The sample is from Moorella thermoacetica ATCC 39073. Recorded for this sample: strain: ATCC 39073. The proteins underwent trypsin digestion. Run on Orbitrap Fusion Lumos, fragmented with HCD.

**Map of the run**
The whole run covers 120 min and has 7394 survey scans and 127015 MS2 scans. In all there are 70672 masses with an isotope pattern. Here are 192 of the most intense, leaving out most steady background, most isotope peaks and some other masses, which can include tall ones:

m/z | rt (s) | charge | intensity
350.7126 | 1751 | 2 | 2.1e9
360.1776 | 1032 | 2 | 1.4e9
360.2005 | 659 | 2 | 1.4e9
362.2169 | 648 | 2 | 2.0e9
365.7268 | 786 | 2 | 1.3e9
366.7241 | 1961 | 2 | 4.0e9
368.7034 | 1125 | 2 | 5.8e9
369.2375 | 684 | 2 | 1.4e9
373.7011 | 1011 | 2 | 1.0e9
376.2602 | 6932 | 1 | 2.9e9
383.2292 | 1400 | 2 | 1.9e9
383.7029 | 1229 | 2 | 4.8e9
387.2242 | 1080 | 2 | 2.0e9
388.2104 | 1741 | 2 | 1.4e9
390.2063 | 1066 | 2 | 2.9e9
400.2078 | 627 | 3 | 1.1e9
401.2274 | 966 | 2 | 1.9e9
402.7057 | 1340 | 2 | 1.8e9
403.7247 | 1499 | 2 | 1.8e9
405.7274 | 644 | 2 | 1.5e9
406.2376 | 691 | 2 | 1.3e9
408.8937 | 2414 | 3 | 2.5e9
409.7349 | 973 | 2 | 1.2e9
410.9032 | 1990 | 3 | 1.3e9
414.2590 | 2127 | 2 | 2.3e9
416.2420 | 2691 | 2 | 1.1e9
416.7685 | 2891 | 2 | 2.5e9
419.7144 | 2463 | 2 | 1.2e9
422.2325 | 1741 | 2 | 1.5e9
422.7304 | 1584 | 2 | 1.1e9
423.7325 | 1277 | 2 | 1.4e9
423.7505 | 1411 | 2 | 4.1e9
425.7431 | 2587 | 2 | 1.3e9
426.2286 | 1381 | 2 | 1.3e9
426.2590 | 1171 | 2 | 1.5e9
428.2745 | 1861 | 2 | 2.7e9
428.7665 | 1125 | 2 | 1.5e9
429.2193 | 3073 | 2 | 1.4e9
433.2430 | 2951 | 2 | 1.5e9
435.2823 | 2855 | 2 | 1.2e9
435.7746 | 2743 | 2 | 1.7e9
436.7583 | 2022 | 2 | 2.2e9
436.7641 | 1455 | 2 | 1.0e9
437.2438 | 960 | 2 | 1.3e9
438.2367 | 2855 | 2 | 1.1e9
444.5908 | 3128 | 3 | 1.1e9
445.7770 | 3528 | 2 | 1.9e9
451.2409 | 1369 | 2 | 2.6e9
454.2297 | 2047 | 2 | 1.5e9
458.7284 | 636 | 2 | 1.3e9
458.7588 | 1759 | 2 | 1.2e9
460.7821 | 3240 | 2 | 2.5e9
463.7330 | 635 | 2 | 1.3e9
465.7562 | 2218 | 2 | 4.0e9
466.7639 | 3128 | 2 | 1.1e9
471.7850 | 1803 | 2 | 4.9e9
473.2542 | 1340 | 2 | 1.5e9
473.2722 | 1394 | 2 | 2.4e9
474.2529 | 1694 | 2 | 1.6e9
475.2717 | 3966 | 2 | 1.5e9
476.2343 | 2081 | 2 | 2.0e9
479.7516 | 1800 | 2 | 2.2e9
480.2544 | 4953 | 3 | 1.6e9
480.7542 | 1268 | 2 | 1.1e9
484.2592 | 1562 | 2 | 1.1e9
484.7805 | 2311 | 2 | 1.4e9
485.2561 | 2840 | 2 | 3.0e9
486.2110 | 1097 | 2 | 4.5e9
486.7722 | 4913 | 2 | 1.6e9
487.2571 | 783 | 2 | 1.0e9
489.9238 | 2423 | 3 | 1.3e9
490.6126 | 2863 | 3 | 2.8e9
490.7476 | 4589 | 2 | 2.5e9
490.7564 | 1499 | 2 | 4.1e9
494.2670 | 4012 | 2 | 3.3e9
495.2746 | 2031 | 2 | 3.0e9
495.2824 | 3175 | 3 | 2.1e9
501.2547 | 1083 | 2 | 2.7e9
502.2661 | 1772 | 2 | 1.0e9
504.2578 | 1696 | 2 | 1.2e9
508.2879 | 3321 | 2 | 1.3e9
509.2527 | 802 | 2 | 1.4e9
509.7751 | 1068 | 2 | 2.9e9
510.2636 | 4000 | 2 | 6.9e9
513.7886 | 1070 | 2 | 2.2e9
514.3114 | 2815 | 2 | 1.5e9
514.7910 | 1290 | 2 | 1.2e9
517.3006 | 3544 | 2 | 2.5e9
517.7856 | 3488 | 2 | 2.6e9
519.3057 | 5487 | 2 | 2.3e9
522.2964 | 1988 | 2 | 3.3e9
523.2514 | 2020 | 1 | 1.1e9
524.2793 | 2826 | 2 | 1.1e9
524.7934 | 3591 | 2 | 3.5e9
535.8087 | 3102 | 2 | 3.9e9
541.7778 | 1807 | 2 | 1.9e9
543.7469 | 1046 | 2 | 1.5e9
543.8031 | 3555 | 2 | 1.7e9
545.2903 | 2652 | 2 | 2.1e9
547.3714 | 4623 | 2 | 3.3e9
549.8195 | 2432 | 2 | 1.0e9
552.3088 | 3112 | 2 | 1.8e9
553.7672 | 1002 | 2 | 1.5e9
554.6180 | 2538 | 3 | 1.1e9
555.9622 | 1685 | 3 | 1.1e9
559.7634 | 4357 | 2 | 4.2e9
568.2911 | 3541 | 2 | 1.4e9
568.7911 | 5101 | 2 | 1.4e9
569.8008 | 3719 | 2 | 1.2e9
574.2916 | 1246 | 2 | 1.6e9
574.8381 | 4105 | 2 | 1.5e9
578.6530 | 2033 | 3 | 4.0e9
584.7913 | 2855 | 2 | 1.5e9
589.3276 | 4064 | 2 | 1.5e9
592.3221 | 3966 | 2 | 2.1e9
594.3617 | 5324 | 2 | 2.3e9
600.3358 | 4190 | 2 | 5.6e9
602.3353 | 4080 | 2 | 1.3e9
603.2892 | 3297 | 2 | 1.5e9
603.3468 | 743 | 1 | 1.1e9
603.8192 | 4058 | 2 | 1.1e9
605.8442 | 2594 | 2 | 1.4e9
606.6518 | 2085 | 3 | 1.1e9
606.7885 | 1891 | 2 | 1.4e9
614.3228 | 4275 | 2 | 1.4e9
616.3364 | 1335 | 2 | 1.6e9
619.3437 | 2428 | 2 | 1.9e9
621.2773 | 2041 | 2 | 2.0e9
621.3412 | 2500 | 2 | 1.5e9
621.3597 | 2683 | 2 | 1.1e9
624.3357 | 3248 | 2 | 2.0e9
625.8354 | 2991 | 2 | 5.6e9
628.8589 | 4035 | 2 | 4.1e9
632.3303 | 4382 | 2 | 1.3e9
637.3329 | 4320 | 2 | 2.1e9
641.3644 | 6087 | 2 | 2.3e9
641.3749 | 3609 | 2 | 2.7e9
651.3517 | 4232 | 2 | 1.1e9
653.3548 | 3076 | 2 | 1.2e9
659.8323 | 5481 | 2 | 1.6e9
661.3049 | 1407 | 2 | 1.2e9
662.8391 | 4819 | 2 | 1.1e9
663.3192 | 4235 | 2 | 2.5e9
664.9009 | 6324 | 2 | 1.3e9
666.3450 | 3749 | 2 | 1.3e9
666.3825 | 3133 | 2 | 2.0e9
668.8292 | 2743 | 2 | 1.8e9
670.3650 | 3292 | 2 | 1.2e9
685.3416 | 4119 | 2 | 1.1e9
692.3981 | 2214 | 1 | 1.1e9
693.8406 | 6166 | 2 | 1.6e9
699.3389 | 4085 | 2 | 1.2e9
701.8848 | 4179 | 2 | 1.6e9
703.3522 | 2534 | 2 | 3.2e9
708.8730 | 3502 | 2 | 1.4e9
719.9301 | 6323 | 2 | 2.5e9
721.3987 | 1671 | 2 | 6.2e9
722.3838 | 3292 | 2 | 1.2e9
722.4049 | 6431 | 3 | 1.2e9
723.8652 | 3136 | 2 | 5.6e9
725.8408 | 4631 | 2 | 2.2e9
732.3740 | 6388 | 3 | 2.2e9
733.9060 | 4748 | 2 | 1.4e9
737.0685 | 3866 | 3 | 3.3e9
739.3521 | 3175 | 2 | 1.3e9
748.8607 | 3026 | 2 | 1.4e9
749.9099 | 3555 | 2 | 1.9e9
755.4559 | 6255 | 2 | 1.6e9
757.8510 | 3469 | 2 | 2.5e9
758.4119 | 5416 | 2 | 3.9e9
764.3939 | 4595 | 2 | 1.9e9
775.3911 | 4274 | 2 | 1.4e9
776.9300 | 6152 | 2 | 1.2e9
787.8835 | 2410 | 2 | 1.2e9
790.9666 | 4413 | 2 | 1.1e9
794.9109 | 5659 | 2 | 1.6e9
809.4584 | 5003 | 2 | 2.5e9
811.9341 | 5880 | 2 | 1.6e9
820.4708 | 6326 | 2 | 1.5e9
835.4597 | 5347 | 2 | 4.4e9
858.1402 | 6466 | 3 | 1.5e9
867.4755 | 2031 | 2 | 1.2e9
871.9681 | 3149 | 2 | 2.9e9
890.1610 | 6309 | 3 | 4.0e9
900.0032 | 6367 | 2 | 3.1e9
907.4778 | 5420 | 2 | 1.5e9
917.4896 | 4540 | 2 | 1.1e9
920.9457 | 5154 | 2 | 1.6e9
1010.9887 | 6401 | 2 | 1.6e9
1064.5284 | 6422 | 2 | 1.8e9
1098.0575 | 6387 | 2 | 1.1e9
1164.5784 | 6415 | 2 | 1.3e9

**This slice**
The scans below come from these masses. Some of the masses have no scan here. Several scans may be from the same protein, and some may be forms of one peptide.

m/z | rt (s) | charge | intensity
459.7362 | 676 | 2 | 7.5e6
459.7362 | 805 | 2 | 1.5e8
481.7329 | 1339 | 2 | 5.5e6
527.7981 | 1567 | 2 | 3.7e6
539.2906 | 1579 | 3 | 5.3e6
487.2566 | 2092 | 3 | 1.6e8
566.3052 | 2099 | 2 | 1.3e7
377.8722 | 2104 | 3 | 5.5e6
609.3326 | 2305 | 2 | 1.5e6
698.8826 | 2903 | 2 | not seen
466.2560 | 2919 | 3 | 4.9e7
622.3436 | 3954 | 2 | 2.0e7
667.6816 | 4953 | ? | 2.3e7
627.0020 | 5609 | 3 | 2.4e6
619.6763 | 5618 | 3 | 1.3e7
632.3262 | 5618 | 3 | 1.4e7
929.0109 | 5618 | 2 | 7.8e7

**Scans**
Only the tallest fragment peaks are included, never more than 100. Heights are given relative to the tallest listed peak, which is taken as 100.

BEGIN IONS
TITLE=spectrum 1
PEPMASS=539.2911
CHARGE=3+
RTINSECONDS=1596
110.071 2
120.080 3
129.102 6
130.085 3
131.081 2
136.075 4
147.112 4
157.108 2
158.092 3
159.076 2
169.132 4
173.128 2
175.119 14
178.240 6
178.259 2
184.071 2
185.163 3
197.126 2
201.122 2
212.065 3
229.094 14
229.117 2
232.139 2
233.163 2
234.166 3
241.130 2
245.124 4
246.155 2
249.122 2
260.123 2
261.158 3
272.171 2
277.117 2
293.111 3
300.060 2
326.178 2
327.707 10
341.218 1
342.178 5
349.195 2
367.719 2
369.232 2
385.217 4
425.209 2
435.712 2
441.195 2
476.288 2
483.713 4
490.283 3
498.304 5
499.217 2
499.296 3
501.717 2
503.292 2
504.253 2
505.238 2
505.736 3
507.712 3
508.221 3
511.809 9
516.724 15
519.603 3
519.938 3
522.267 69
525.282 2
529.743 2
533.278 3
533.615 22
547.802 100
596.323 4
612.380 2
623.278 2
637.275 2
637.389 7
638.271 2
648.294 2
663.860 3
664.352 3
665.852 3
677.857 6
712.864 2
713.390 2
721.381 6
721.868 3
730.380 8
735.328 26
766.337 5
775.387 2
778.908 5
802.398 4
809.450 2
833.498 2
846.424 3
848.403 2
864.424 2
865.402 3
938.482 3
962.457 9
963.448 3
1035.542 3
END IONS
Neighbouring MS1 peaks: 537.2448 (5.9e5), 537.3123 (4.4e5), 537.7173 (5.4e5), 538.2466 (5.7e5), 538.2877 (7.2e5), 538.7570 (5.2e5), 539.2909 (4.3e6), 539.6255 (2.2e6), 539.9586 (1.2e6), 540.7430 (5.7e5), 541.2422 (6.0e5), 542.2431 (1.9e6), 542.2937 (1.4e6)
ID: REVIRPVEDPYSR
Posterior probability: 99%
Protein: Dihydroxy-acid dehydratase (ilvD, Q2RG93)
Fragment assignments:
imm. Y	136.075
y1-H2O	157.108
y1-NH3	158.092
PV-CO internal	169.132
y1	175.119
PV internal	197.126
EV-CO internal	201.122
EV internal	229.117
y2-NH3	245.124
b5^2+	327.707
b6-NH3^2+	367.719
b3	385.217
y3	425.209
PVED internal	441.195
b8^2+	490.283
b4	498.304
y4-H2O	504.253
y4-NH3	505.238
y4	522.267
p-H2O^3+	533.278
p-NH3^3+	533.615
b9^2+	547.802
b10^2+	596.323
y11^2+	665.852
b11^2+	677.857
b12-NH3^2+	712.864
b12^2+	721.381
y12-NH3^2+	721.868
y12^2+	730.380
y6	766.337
b7-NH3	833.498
y7	865.402
y8	962.457

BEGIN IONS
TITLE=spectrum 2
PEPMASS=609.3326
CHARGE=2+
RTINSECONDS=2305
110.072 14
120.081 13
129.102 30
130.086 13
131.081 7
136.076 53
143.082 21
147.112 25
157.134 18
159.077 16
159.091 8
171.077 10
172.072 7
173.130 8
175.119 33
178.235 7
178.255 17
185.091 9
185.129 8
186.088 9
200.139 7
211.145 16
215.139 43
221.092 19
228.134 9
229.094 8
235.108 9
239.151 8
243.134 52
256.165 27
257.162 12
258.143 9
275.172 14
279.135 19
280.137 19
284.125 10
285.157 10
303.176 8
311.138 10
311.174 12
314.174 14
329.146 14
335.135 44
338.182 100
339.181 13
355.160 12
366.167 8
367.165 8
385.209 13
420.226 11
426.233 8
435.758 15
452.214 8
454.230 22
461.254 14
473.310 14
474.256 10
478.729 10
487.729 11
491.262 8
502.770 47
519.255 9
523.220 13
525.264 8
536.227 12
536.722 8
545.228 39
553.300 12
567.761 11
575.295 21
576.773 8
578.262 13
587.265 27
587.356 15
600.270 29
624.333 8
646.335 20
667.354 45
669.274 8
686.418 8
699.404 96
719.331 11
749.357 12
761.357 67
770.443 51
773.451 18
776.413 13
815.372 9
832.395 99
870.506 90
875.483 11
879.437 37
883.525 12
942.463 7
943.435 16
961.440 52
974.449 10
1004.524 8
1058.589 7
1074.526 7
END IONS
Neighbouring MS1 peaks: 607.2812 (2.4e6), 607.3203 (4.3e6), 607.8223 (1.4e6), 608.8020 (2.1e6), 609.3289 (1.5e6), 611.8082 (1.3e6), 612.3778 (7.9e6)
ID: YGNLAPEGAVVK
Posterior probability: 99%
Protein: Dihydroxy-acid dehydratase (ilvD, Q2RG93)
Fragment assignments:
y1-H2O	129.102
y1-NH3	130.086
imm. Y	136.076
y1	147.112
b2	221.092
b3	335.135
y5	473.310
a5	491.262
b5	519.255
y7	699.404
y8	770.443
y9	883.525

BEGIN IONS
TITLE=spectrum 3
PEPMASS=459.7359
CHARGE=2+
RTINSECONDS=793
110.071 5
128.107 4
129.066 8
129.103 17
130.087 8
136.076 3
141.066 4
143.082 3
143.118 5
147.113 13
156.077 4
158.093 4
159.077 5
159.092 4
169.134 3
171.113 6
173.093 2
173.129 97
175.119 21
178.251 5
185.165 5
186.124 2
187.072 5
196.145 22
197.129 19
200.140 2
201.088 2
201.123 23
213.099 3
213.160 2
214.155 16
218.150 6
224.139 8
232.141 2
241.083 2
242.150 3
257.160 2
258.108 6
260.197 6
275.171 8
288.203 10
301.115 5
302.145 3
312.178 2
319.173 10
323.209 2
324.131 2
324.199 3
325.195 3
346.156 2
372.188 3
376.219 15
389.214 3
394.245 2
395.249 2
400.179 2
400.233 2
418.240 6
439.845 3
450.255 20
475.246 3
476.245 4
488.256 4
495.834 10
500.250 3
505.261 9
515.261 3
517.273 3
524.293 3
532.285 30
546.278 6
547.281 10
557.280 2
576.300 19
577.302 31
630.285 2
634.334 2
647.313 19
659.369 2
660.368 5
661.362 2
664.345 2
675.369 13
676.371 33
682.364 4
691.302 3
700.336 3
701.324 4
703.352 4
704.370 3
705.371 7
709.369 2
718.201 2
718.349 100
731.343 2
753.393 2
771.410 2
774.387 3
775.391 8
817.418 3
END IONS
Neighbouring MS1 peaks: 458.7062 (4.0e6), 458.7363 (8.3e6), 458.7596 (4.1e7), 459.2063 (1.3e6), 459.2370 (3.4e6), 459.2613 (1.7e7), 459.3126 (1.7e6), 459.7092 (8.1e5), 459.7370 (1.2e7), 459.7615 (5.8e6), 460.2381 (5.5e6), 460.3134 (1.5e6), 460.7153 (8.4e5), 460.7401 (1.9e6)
ID: TVADNVSGR
Posterior probability: 99%
Protein: Dihydroxy-acid dehydratase (ilvD, Q2RG93)
Fragment assignments:
y1-NH3	158.093
a2	173.129
y1	175.119
b2	201.123
y2	232.141
ADN internal	301.115
y3-NH3	302.145
y3	319.173
y4-H2O	400.233
y4	418.240
y5-NH3	515.261
y5	532.285
y6-NH3	630.285
y6	647.313
y7-H2O	700.336
y7-NH3	701.324
y7	718.349
y8	817.418

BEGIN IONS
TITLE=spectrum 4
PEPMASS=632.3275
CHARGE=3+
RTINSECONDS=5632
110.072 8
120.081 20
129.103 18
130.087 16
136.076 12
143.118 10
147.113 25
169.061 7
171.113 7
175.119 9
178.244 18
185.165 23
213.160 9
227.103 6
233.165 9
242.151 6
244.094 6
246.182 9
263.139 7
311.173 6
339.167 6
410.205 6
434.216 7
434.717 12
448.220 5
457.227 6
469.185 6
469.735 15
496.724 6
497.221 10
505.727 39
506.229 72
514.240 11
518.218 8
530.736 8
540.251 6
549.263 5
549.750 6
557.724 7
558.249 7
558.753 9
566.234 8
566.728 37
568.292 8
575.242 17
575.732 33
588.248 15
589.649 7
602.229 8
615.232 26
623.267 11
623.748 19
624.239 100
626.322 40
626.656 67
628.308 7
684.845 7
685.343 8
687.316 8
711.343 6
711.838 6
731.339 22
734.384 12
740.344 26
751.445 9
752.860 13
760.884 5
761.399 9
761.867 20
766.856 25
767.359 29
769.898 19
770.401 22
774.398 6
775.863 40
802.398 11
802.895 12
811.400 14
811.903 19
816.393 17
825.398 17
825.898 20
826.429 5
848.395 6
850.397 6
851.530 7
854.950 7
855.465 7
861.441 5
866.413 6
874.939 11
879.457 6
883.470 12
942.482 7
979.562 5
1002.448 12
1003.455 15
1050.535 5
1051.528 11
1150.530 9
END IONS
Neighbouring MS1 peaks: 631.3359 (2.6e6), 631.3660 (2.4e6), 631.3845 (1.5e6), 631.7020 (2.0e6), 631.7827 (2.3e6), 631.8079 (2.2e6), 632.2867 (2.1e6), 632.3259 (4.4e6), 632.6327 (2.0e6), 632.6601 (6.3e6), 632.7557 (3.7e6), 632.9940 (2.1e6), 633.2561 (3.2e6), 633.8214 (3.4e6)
ID: EGGLAVLYGNLAPEGAVVK + a potassium ion in place of a proton (+37.956 Da) (site open)
Posterior probability: 75%
Protein: Dihydroxy-acid dehydratase (ilvD, Q2RG93), if the peptide is right
Fragment assignments:
y1-H2O	129.103
y1-NH3	130.087
imm. Y	136.076
y1	147.113
b2-H2O	169.061
GLA internal	242.151
b3	244.094
y2	246.182
b4-H2O	339.167
b5-H2O	410.205
LYGN internal	448.220
p-H2O^3+	626.322
p-NH3^3+	626.656
y12^2+	628.308
y13^2+	684.845
y13^2+ 13C	685.343
y14^2+	734.384
y15-H2O^2+	760.884
y15-NH3^2+	761.399
y15^2+	769.898
y15^2+ 13C	770.401
y16^2+	826.429
y17^2+	854.950
y18-NH3^2+	874.939
y18^2+	883.470

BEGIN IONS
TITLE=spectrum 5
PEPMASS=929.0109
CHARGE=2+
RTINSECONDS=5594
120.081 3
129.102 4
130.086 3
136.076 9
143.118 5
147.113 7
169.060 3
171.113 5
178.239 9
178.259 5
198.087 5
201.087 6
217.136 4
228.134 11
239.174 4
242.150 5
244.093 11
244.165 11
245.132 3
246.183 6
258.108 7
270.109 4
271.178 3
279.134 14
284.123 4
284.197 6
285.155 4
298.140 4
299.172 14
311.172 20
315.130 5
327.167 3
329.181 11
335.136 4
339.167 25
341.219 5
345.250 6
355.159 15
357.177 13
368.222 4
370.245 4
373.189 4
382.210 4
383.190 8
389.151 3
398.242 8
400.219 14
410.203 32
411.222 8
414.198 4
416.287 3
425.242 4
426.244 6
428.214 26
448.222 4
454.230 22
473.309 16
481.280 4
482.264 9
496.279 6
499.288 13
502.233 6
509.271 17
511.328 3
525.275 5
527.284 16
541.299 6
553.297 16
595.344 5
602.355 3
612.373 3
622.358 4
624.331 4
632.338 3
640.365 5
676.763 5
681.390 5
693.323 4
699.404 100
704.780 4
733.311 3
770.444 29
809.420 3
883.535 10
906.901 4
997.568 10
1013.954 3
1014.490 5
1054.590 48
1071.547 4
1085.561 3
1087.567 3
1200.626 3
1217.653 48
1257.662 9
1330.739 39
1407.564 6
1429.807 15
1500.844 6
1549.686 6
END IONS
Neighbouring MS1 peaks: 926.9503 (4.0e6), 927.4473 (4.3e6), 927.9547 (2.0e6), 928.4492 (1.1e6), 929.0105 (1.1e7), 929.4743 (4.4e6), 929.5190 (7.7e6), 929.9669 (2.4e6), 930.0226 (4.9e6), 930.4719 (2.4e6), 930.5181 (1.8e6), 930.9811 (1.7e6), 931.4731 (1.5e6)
Relative to scan 2, this peptide measures about 639.36 Da heavier. Recurring here: scan 2's y1, y5, y7 and y8.
ID: EGGLAVLYGNLAPEGAVVK
Posterior probability: 99%
Protein: Dihydroxy-acid dehydratase (ilvD, Q2RG93)
Fragment assignments:
y1-H2O	129.102
y1-NH3	130.086
imm. Y	136.076
GL-CO internal	143.118
y1	147.113
b2-H2O	169.060
GL internal	171.113
NL internal	228.134
GLA internal	242.150
b3	244.093
y2	246.183
EGA internal	258.108
PEG internal	284.123
LAV internal	284.197
GNL internal	285.155
APE internal	298.140
NLA internal	299.172
a4	329.181
YGN internal	335.136
b4-H2O	339.167
GLAV internal	341.219
y3	345.250
APEG internal	355.159
b4	357.177
a5	400.219
b5-H2O	410.203
LAPE internal	411.222
y4	416.287
b5	428.214
LYGN internal	448.222
PEGAV internal	454.230
y5	473.309
y10^2+	499.288
b6-H2O	509.271
b6	527.284
PEGAVV internal	553.297
y6	602.355
a7	612.373
b7-H2O	622.358
b7	640.365
y7-H2O	681.390
y7	699.404
y8	770.444
y10	997.568
y11	1054.590
y12-NH3	1200.626
y12	1217.653
y13	1330.739
y14	1429.807
y15	1500.844

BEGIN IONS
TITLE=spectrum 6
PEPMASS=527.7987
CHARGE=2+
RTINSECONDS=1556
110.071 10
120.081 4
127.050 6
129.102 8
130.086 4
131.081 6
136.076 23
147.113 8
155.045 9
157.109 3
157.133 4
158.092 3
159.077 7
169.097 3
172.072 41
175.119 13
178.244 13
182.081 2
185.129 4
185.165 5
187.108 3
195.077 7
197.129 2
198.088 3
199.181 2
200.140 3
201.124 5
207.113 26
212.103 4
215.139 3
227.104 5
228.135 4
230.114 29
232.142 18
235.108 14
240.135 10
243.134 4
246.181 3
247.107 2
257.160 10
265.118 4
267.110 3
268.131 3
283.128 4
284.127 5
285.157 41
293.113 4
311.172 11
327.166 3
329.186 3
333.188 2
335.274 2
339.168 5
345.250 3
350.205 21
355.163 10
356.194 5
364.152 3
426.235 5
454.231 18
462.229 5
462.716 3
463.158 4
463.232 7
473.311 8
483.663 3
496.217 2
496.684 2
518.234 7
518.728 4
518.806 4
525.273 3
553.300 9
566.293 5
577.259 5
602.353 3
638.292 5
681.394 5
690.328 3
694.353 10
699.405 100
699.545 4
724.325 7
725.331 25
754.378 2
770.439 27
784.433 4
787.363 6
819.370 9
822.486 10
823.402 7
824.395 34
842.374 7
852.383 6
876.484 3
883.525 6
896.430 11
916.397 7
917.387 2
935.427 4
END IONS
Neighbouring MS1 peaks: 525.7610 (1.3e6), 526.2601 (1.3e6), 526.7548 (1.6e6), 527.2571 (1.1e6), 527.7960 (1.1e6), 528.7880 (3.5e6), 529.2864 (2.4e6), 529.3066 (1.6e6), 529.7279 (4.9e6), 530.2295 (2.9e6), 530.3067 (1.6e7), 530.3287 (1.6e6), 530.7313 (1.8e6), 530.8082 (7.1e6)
Compared with scan 2, this peptide measures about 163.07 Da lighter. Shared peaks include scan 2's y1, y5, y7, y8 and y9. Shifted by that mass: scan 2's b3 to 172.072 (b2 here), b5 to 356.194 (b4 here).
ID: GNLAPEGAVVK
Posterior probability: 99%
Protein: Dihydroxy-acid dehydratase (ilvD, Q2RG93)
Fragment assignments:
y1-H2O	129.102
y1-NH3	130.086
y1	147.113
b2-NH3	155.045
b2	172.072
GAV internal	228.135
y2	246.181
a3	257.160
b3-NH3	268.131
PEG internal	284.127
b3	285.157
b4-NH3	339.168
y3	345.250
y7^2+	350.205
APEG internal	355.163
b4	356.194
PEGAV internal	454.231
y5	473.311
PEGAVV internal	553.300
y6	602.353
y7-H2O	681.394
y7	699.405
y8	770.439
y9	883.525

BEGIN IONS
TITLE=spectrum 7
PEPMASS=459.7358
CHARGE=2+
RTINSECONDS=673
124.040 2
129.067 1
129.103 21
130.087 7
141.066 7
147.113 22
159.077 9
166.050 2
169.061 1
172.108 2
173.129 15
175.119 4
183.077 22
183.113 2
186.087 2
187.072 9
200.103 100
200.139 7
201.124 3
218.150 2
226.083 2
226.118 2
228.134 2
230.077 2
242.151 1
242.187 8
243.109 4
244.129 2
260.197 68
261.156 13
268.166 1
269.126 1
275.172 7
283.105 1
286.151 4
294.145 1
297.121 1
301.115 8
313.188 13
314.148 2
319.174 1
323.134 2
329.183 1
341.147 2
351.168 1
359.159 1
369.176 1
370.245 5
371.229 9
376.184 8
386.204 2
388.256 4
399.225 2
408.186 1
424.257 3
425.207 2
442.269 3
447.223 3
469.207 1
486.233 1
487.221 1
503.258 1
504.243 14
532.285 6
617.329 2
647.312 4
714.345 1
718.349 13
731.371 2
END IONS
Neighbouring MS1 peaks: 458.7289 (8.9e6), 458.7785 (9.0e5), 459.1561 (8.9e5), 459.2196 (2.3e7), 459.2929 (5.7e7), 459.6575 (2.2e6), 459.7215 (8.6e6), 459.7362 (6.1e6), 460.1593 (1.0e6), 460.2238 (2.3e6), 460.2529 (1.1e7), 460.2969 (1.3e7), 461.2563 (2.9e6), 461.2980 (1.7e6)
The same precursor as scan 3, but 2 min earlier. Recurring here: that scan's b2, y1, y3, y5, y6 and y7.
ID: TVADNVSGR
Posterior probability: 90%
Protein: Dihydroxy-acid dehydratase (ilvD, Q2RG93)
Fragment assignments:
a2	173.129
y1	175.119
b2-H2O	183.113
b2	201.124
y3	319.174
y7-NH3^2+	351.168
b4-H2O	369.176
y5	532.285
y6	647.312
y7	718.349

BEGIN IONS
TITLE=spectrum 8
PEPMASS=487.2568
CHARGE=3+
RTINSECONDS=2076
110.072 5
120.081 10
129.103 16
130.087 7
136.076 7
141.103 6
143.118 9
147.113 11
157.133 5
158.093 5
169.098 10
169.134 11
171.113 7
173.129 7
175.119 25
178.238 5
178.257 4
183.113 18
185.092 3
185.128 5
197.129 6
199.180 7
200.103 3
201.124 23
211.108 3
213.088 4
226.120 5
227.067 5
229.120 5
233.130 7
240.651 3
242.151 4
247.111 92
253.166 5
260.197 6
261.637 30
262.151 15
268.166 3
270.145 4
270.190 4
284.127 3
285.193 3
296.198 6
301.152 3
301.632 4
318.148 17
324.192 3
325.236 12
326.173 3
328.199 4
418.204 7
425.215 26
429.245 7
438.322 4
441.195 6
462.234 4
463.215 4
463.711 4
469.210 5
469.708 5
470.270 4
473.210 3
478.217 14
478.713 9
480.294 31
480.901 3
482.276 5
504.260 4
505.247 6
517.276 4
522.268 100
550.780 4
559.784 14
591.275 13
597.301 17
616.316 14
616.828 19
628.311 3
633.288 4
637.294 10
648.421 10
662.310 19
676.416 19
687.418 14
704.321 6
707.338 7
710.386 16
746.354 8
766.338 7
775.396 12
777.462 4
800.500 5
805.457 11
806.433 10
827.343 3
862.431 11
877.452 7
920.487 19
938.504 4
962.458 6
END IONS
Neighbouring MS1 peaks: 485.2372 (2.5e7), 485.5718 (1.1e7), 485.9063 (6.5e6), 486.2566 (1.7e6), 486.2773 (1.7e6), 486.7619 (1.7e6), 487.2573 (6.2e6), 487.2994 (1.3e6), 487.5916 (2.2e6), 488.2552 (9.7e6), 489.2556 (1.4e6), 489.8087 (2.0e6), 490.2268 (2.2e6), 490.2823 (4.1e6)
Relative to scan 1, this peptide measures about 156.10 Da lighter. Recurring here: scan 1's y1, y3, y4, y6 and y8. Shifted by that mass: that scan's b3 to 229.120 (b2 here).
ID: EVIRPVEDPYSR
Posterior probability: 99%
Protein: Dihydroxy-acid dehydratase (ilvD, Q2RG93)
Fragment assignments:
imm. Y	136.076
y1-NH3	158.093
y1	175.119
a2	201.124
b2-H2O	211.108
b2	229.120
b4-H2O^2+	240.651
y4^2+	261.637
y2	262.151
b3-H2O	324.192
PVE internal	326.173
y3	425.215
b4-H2O	480.294
RPVE internal	482.276
y4-H2O	504.260
y4-NH3	505.247
y4	522.268
y9-H2O^2+	550.780
y9^2+	559.784
y5	637.294
b6-H2O	676.416
y6	766.338
b7-H2O	805.457
b8-H2O	920.487
b8	938.504
y8	962.458
Probably mixed in: LSLAEAESR, charge 2, m/z 488.26; its peaks: y4 462.234, y5 591.275, y6 662.310, y7 775.396, y8 862.431

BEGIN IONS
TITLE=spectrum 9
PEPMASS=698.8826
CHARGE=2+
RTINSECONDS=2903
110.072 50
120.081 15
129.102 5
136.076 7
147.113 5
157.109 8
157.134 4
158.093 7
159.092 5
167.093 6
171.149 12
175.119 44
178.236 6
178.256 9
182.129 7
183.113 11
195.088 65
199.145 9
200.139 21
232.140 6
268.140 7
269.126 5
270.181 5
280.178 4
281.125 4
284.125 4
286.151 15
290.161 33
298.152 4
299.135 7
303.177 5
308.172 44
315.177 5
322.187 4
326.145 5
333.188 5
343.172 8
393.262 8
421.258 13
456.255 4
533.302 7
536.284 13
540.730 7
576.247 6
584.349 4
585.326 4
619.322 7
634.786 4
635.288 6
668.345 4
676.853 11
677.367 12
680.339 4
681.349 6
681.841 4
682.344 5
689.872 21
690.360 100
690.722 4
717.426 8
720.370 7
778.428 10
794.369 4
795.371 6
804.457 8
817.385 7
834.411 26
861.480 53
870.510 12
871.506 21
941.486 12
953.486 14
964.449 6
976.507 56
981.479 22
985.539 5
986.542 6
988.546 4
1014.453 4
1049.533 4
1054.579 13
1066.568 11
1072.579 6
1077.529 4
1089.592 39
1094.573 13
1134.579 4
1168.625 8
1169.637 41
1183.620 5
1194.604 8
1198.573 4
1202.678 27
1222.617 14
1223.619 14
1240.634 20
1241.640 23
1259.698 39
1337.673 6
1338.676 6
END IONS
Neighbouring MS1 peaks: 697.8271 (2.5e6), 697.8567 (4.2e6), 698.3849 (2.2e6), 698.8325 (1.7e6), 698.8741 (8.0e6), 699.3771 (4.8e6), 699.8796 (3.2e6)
ID: HGLIDGSALTVTGR
Posterior probability: 99%
Protein: Dihydroxy-acid dehydratase (ilvD, Q2RG93)
Fragment assignments:
imm. H	110.072
y1-H2O	157.109
y1-NH3	158.093
a2	167.093
y1	175.119
b2	195.088
y2	232.140
a3	280.178
b3-H2O	290.161
b3	308.172
y3-H2O	315.177
y3	333.188
a4	393.262
b4	421.258
y5	533.302
b5	536.284
b7	680.339
p-H2O^2+	689.872
y7	717.426
y8	804.457
y9	861.480
y10	976.507
y11	1089.592
y12	1202.678
y13	1259.698

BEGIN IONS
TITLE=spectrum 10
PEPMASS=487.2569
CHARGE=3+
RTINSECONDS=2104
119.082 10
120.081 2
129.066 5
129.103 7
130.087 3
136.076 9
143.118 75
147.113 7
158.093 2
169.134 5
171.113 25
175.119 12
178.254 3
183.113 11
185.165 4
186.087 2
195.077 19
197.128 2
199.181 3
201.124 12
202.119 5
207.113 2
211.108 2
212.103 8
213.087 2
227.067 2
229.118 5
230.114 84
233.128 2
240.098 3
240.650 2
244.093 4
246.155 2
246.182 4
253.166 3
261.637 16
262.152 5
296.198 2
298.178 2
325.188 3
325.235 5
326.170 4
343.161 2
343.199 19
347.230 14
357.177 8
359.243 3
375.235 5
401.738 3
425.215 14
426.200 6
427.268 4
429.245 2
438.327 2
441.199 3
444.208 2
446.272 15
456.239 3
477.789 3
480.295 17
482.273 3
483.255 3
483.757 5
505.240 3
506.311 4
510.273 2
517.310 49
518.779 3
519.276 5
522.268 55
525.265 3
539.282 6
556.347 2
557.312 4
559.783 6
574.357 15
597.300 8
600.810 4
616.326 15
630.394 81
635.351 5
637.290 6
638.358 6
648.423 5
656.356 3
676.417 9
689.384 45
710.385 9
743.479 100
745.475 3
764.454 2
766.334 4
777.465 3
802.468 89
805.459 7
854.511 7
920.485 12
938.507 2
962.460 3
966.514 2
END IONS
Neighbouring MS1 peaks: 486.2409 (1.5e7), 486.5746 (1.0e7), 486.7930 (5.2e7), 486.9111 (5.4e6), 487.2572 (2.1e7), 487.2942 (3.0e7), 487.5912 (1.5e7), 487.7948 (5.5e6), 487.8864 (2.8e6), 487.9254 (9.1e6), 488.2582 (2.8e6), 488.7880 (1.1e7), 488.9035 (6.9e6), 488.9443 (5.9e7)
Same precursor as scan 8 and at about the same time. Recurring here: scan 8's y2, y3, y4, y4^2+, y5, y6, y8 and y9^2+.
ID: EVIRPVEDPYSR
Posterior probability: 99%
Protein: Dihydroxy-acid dehydratase (ilvD, Q2RG93)
Fragment assignments:
imm. Y	136.076
y1-NH3	158.093
y1	175.119
a2	201.124
b2-H2O	211.108
b2	229.118
b4-H2O^2+	240.650
y4^2+	261.637
y2	262.152
y3	425.215
b4-H2O	480.295
y4-NH3	505.240
y4	522.268
y9^2+	559.783
y10^2+	616.326
y5	637.290
b6-H2O	676.417
y6	766.334
b7-H2O	805.459
b8-H2O	920.485
y8	962.460
Probably mixed in: AVLDQVTVK, charge 2, m/z 486.79; its peaks: y1 147.113, b2 171.113, y2 246.182, y3 347.230, y5 574.357, y6 689.384, y7 802.468

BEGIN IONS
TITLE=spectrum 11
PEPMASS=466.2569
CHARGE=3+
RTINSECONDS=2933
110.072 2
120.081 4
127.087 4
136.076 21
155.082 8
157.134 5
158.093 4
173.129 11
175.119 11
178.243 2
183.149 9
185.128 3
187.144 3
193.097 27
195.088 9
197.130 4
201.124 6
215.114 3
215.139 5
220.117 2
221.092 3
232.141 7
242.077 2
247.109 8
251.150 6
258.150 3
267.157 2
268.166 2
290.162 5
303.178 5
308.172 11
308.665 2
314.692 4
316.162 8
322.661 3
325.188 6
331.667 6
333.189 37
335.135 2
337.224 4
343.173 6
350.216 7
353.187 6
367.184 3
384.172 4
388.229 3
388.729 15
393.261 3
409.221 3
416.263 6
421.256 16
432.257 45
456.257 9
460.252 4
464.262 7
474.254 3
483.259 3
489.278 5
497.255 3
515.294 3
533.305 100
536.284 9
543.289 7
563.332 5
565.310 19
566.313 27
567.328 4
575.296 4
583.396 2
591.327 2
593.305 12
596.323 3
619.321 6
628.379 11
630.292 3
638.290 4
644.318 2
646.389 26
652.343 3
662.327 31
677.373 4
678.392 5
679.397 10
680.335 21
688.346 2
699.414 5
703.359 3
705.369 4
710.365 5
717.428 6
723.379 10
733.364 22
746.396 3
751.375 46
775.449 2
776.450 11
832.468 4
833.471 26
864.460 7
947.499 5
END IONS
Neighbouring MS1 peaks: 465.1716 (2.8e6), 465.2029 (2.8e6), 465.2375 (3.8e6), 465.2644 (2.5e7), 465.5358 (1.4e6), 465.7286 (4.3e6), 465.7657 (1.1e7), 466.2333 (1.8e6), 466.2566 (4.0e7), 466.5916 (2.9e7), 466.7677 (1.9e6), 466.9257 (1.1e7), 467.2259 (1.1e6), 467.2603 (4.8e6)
The same neutral mass as scan 9, at another charge and at about the same time. Shared peaks include scan 9's b4, b5, b7, y1, y2, y3, y5 and y7.
ID: HGLIDGSALTVTGR
Posterior probability: 99%
Protein: Dihydroxy-acid dehydratase (ilvD, Q2RG93)
Fragment assignments:
imm. H	110.072
AL-CO internal	157.134
y1-NH3	158.093
TV-CO internal	173.129
y1	175.119
AL internal	185.128
LT-CO internal	187.144
b2	195.088
LT-H2O internal	197.130
TV internal	201.124
y2-NH3	215.114
LT internal	215.139
y2	232.141
y5-H2O^2+	258.150
y5^2+	267.157
b3-H2O	290.162
b3	308.172
y6-H2O^2+	314.692
y3-NH3	316.162
b7-H2O^2+	331.667
y3	333.189
b8-H2O^2+	367.184
a4	393.261
b4	421.256
y4	432.257
p-H2O^3+	460.252
b10-H2O^2+	474.254
b10^2+	483.259
y5-H2O	515.294
y5	533.305
b5	536.284
a6	565.310
b6-H2O	575.296
b6	593.305
y6-H2O	628.379
y6	646.389
a7	652.343
b7-H2O	662.327
b7	680.335
y7-H2O	699.414
y7	717.428
a8	723.379
b8-H2O	733.364
b8	751.375
b9	864.460
b10-H2O	947.499
Probably mixed in: RGEIYTNFIQR, charge 3, m/z 466.25; its peaks: y2 303.178, b3 343.173, y3 416.263, b4 456.257, y4 563.332, b5 619.321, y5 677.373

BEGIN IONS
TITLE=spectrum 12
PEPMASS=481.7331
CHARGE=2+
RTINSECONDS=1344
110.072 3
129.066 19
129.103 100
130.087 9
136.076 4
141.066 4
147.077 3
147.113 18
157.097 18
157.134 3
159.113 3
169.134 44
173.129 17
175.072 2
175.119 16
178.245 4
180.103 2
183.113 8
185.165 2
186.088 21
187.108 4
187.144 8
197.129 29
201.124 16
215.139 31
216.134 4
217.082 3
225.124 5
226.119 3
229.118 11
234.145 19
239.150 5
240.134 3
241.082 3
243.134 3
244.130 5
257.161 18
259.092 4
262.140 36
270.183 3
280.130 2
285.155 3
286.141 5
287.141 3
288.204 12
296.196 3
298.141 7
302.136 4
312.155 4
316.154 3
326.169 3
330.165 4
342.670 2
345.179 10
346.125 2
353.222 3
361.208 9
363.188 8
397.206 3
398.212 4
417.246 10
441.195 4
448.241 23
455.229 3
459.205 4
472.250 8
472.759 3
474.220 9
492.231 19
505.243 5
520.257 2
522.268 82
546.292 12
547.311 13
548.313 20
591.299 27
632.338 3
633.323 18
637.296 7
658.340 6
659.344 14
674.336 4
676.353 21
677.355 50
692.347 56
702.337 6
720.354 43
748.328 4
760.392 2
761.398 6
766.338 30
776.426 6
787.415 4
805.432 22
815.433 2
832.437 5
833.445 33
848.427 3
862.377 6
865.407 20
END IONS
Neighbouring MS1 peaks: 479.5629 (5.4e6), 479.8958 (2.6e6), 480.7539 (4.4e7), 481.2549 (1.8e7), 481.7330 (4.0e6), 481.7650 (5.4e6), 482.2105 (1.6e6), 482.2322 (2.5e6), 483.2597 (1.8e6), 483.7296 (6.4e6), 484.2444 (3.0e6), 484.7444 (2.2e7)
Against scan 8, the neutral mass is about 497.30 Da lighter. The peaks in common include scan 8's y1, y4, y5 and y6.
ID: PVEDPYSR
Posterior probability: 98%
Protein: Dihydroxy-acid dehydratase (ilvD, Q2RG93)
Fragment assignments:
imm. Y	136.076
a2	169.134
y1	175.119
b2	197.129
b3	326.169
b4	441.195
y4-NH3	505.243
y4	522.268
y5	637.296
y6-H2O	748.328
y6	766.338
y7	865.407

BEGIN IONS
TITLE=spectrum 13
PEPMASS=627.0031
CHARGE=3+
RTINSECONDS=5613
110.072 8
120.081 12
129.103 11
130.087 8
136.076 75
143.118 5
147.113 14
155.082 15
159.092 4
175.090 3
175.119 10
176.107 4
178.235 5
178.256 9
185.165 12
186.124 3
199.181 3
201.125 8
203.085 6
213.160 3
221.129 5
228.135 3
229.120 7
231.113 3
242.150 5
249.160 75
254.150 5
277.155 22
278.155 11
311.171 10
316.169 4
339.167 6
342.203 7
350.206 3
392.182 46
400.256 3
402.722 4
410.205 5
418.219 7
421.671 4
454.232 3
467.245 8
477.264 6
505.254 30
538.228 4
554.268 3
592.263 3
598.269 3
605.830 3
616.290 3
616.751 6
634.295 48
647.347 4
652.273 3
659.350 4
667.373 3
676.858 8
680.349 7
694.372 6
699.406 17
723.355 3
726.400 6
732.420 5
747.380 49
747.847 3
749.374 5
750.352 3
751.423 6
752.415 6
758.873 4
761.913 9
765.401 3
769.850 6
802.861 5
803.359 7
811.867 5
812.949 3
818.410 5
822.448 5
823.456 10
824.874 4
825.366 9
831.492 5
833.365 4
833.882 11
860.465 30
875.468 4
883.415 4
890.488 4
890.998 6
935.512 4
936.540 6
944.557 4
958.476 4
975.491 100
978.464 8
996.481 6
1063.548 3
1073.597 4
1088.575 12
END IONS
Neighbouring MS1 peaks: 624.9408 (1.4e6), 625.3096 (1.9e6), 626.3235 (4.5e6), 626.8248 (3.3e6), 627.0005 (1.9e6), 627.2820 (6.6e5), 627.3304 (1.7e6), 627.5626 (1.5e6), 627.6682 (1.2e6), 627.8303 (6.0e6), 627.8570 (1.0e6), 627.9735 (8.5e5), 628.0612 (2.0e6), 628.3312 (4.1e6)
ID: not identified

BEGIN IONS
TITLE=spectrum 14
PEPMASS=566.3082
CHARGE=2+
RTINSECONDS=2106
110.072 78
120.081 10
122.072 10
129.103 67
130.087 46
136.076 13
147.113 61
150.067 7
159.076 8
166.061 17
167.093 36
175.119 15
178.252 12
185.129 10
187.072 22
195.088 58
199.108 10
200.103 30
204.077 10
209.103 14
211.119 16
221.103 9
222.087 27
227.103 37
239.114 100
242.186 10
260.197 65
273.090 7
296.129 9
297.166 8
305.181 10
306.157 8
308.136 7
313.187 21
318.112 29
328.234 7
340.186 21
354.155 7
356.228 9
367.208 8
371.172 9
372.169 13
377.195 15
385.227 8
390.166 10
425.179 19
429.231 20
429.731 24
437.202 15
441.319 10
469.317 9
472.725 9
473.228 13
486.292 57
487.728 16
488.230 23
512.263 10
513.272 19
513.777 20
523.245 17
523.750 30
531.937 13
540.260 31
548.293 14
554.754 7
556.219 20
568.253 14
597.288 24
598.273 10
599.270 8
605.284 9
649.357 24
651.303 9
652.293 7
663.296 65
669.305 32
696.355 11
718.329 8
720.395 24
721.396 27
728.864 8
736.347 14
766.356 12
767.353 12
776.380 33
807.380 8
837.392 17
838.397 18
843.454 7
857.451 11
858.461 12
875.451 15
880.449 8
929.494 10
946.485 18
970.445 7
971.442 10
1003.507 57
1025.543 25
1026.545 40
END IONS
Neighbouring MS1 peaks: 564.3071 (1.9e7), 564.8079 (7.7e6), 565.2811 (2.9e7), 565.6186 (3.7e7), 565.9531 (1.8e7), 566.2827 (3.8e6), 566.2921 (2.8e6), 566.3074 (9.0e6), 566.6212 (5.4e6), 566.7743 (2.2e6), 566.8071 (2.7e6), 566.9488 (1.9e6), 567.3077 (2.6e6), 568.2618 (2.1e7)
ID: KGAVLPEMMR
Posterior probability: 90%
Protein: Dihydroxy-acid dehydratase (ilvD, Q2RG93)
Fragment assignments:
y1	175.119
y2	306.157
a4	328.234
b4	356.228
y3	437.202
a5	441.319
b5	469.317
y5	663.296
y6	776.380
y7	875.451
y8	946.485
y9	1003.507

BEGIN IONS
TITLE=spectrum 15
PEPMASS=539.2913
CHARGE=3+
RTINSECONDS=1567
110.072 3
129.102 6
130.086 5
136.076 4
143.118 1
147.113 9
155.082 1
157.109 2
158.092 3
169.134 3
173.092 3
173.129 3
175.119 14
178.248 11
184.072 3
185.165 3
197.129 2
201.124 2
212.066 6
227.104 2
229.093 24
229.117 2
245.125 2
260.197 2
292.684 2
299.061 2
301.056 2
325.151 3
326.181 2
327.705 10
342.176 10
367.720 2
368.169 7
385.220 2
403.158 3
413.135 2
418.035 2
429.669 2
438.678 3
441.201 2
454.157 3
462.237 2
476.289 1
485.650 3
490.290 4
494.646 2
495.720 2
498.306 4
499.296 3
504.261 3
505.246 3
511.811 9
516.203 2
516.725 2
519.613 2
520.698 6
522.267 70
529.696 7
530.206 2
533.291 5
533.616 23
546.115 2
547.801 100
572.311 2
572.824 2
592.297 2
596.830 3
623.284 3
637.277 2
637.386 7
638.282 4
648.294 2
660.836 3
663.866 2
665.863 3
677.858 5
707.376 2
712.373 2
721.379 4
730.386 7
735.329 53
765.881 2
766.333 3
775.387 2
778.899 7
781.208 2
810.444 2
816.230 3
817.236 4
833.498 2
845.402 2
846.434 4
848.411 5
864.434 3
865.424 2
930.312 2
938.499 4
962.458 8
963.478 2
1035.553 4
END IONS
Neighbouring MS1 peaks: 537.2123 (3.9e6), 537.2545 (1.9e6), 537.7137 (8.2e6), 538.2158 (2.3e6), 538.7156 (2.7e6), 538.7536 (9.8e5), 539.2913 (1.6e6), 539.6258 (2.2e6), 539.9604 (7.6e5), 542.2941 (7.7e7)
The same precursor as scan 1 and at about the same time. Recurring here: that scan's b11^2+, b12^2+, y1, y4, y6, y8, y11^2+ and y12^2+.
ID: REVIRPVEDPYSR
Posterior probability: 99%
Protein: Dihydroxy-acid dehydratase (ilvD, Q2RG93)
Fragment assignments:
imm. Y	136.076
y1-H2O	157.109
y1-NH3	158.092
PV-CO internal	169.134
y1	175.119
PV internal	197.129
EV-CO internal	201.124
EV internal	229.117
y2-NH3	245.125
b5^2+	327.705
b6-NH3^2+	367.720
b3	385.220
PVED internal	441.201
b8^2+	490.290
b4	498.306
y4-H2O	504.261
y4-NH3	505.246
y4	522.267
p-H2O^3+	533.291
p-NH3^3+	533.616
b9^2+	547.801
b5-NH3	637.386
y11^2+	665.863
b11^2+	677.858
b12-H2O^2+	712.373
b12^2+	721.379
y12^2+	730.386
y6	766.333
b7-NH3	833.498
y8	962.458

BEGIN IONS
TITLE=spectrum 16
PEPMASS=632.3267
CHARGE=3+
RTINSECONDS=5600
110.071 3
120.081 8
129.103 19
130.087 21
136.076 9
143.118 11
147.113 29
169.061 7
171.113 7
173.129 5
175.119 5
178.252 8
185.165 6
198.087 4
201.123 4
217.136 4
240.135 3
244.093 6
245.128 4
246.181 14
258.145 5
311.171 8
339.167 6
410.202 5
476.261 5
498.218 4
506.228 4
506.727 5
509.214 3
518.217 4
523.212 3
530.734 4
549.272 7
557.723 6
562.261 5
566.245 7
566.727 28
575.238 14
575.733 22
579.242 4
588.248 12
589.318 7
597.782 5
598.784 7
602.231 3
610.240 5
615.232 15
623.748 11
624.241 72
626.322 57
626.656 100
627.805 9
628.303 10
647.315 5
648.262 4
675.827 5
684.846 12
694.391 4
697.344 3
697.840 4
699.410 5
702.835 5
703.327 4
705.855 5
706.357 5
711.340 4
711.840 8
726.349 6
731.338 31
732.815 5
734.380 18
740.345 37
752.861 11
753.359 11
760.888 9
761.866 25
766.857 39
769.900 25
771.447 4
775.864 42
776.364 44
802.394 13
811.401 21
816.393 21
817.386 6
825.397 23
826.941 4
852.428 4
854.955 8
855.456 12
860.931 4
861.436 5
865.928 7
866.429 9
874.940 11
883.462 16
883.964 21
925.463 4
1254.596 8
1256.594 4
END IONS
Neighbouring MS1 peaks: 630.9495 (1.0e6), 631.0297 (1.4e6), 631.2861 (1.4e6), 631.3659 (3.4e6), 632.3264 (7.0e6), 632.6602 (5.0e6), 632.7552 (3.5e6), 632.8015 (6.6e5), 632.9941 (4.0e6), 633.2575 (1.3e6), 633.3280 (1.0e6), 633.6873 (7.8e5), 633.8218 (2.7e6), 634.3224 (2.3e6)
Relative to scan 5, the neutral mass is about 37.95 Da heavier. The peaks in common include that scan's b3, y1 and y2.
ID: EGGLAVLYGNLAPEGAVVK and a potassium ion in place of a proton (+37.956 Da), position not fixed by the fragments
Posterior probability: 90%
Protein: Dihydroxy-acid dehydratase (ilvD, Q2RG93)
Fragment assignments:
y1-H2O	129.103
y1-NH3	130.087
imm. Y	136.076
y1	147.113
b2-H2O	169.061
y3^2+	173.129
b3	244.093
y2	246.181
b4-H2O	339.167
b5-H2O	410.202
p-H2O^3+	626.322
p-NH3^3+	626.656
y12^2+	628.303
y13^2+	684.846
y14^2+	734.380
y15-H2O^2+	760.888
y15^2+	769.900
y17^2+	854.955
y17^2+ 13C	855.456
y18-NH3^2+	874.940
y18^2+	883.462
y18^2+ 13C	883.964

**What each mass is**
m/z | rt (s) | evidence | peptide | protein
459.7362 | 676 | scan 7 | TVADNVSGR | ilvD
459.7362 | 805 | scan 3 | TVADNVSGR | ilvD
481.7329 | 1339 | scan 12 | PVEDPYSR | ilvD
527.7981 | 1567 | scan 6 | GNLAPEGAVVK | ilvD
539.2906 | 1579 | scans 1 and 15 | REVIRPVEDPYSR | ilvD
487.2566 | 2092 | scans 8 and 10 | EVIRPVEDPYSR | ilvD
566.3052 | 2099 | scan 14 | KGAVLPEMMR | ilvD
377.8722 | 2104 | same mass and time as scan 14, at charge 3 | KGAVLPEMMR | ilvD
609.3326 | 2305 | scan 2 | YGNLAPEGAVVK | ilvD
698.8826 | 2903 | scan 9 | HGLIDGSALTVTGR | ilvD
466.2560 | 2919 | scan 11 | HGLIDGSALTVTGR | ilvD
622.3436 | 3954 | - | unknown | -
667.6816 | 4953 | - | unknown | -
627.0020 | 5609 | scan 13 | unknown | -
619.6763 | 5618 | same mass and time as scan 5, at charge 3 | EGGLAVLYGNLAPEGAVVK | ilvD
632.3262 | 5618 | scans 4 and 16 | EGGLAVLYGNLAPEGAVVK with a potassium ion in place of a proton (+37.956 Da); the site is not settled | ilvD
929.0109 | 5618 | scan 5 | EGGLAVLYGNLAPEGAVVK | ilvD

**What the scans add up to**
- Scans 1, 2, 3, 5, 6, 7, 8, 9, 10, 11, 12, 14, 15 and 16: 9 peptides of Dihydroxy-acid dehydratase (ilvD, Q2RG93). These scans cover residues 330-352 and 357-398 of its 552 residues. Scan 4 may belong here too.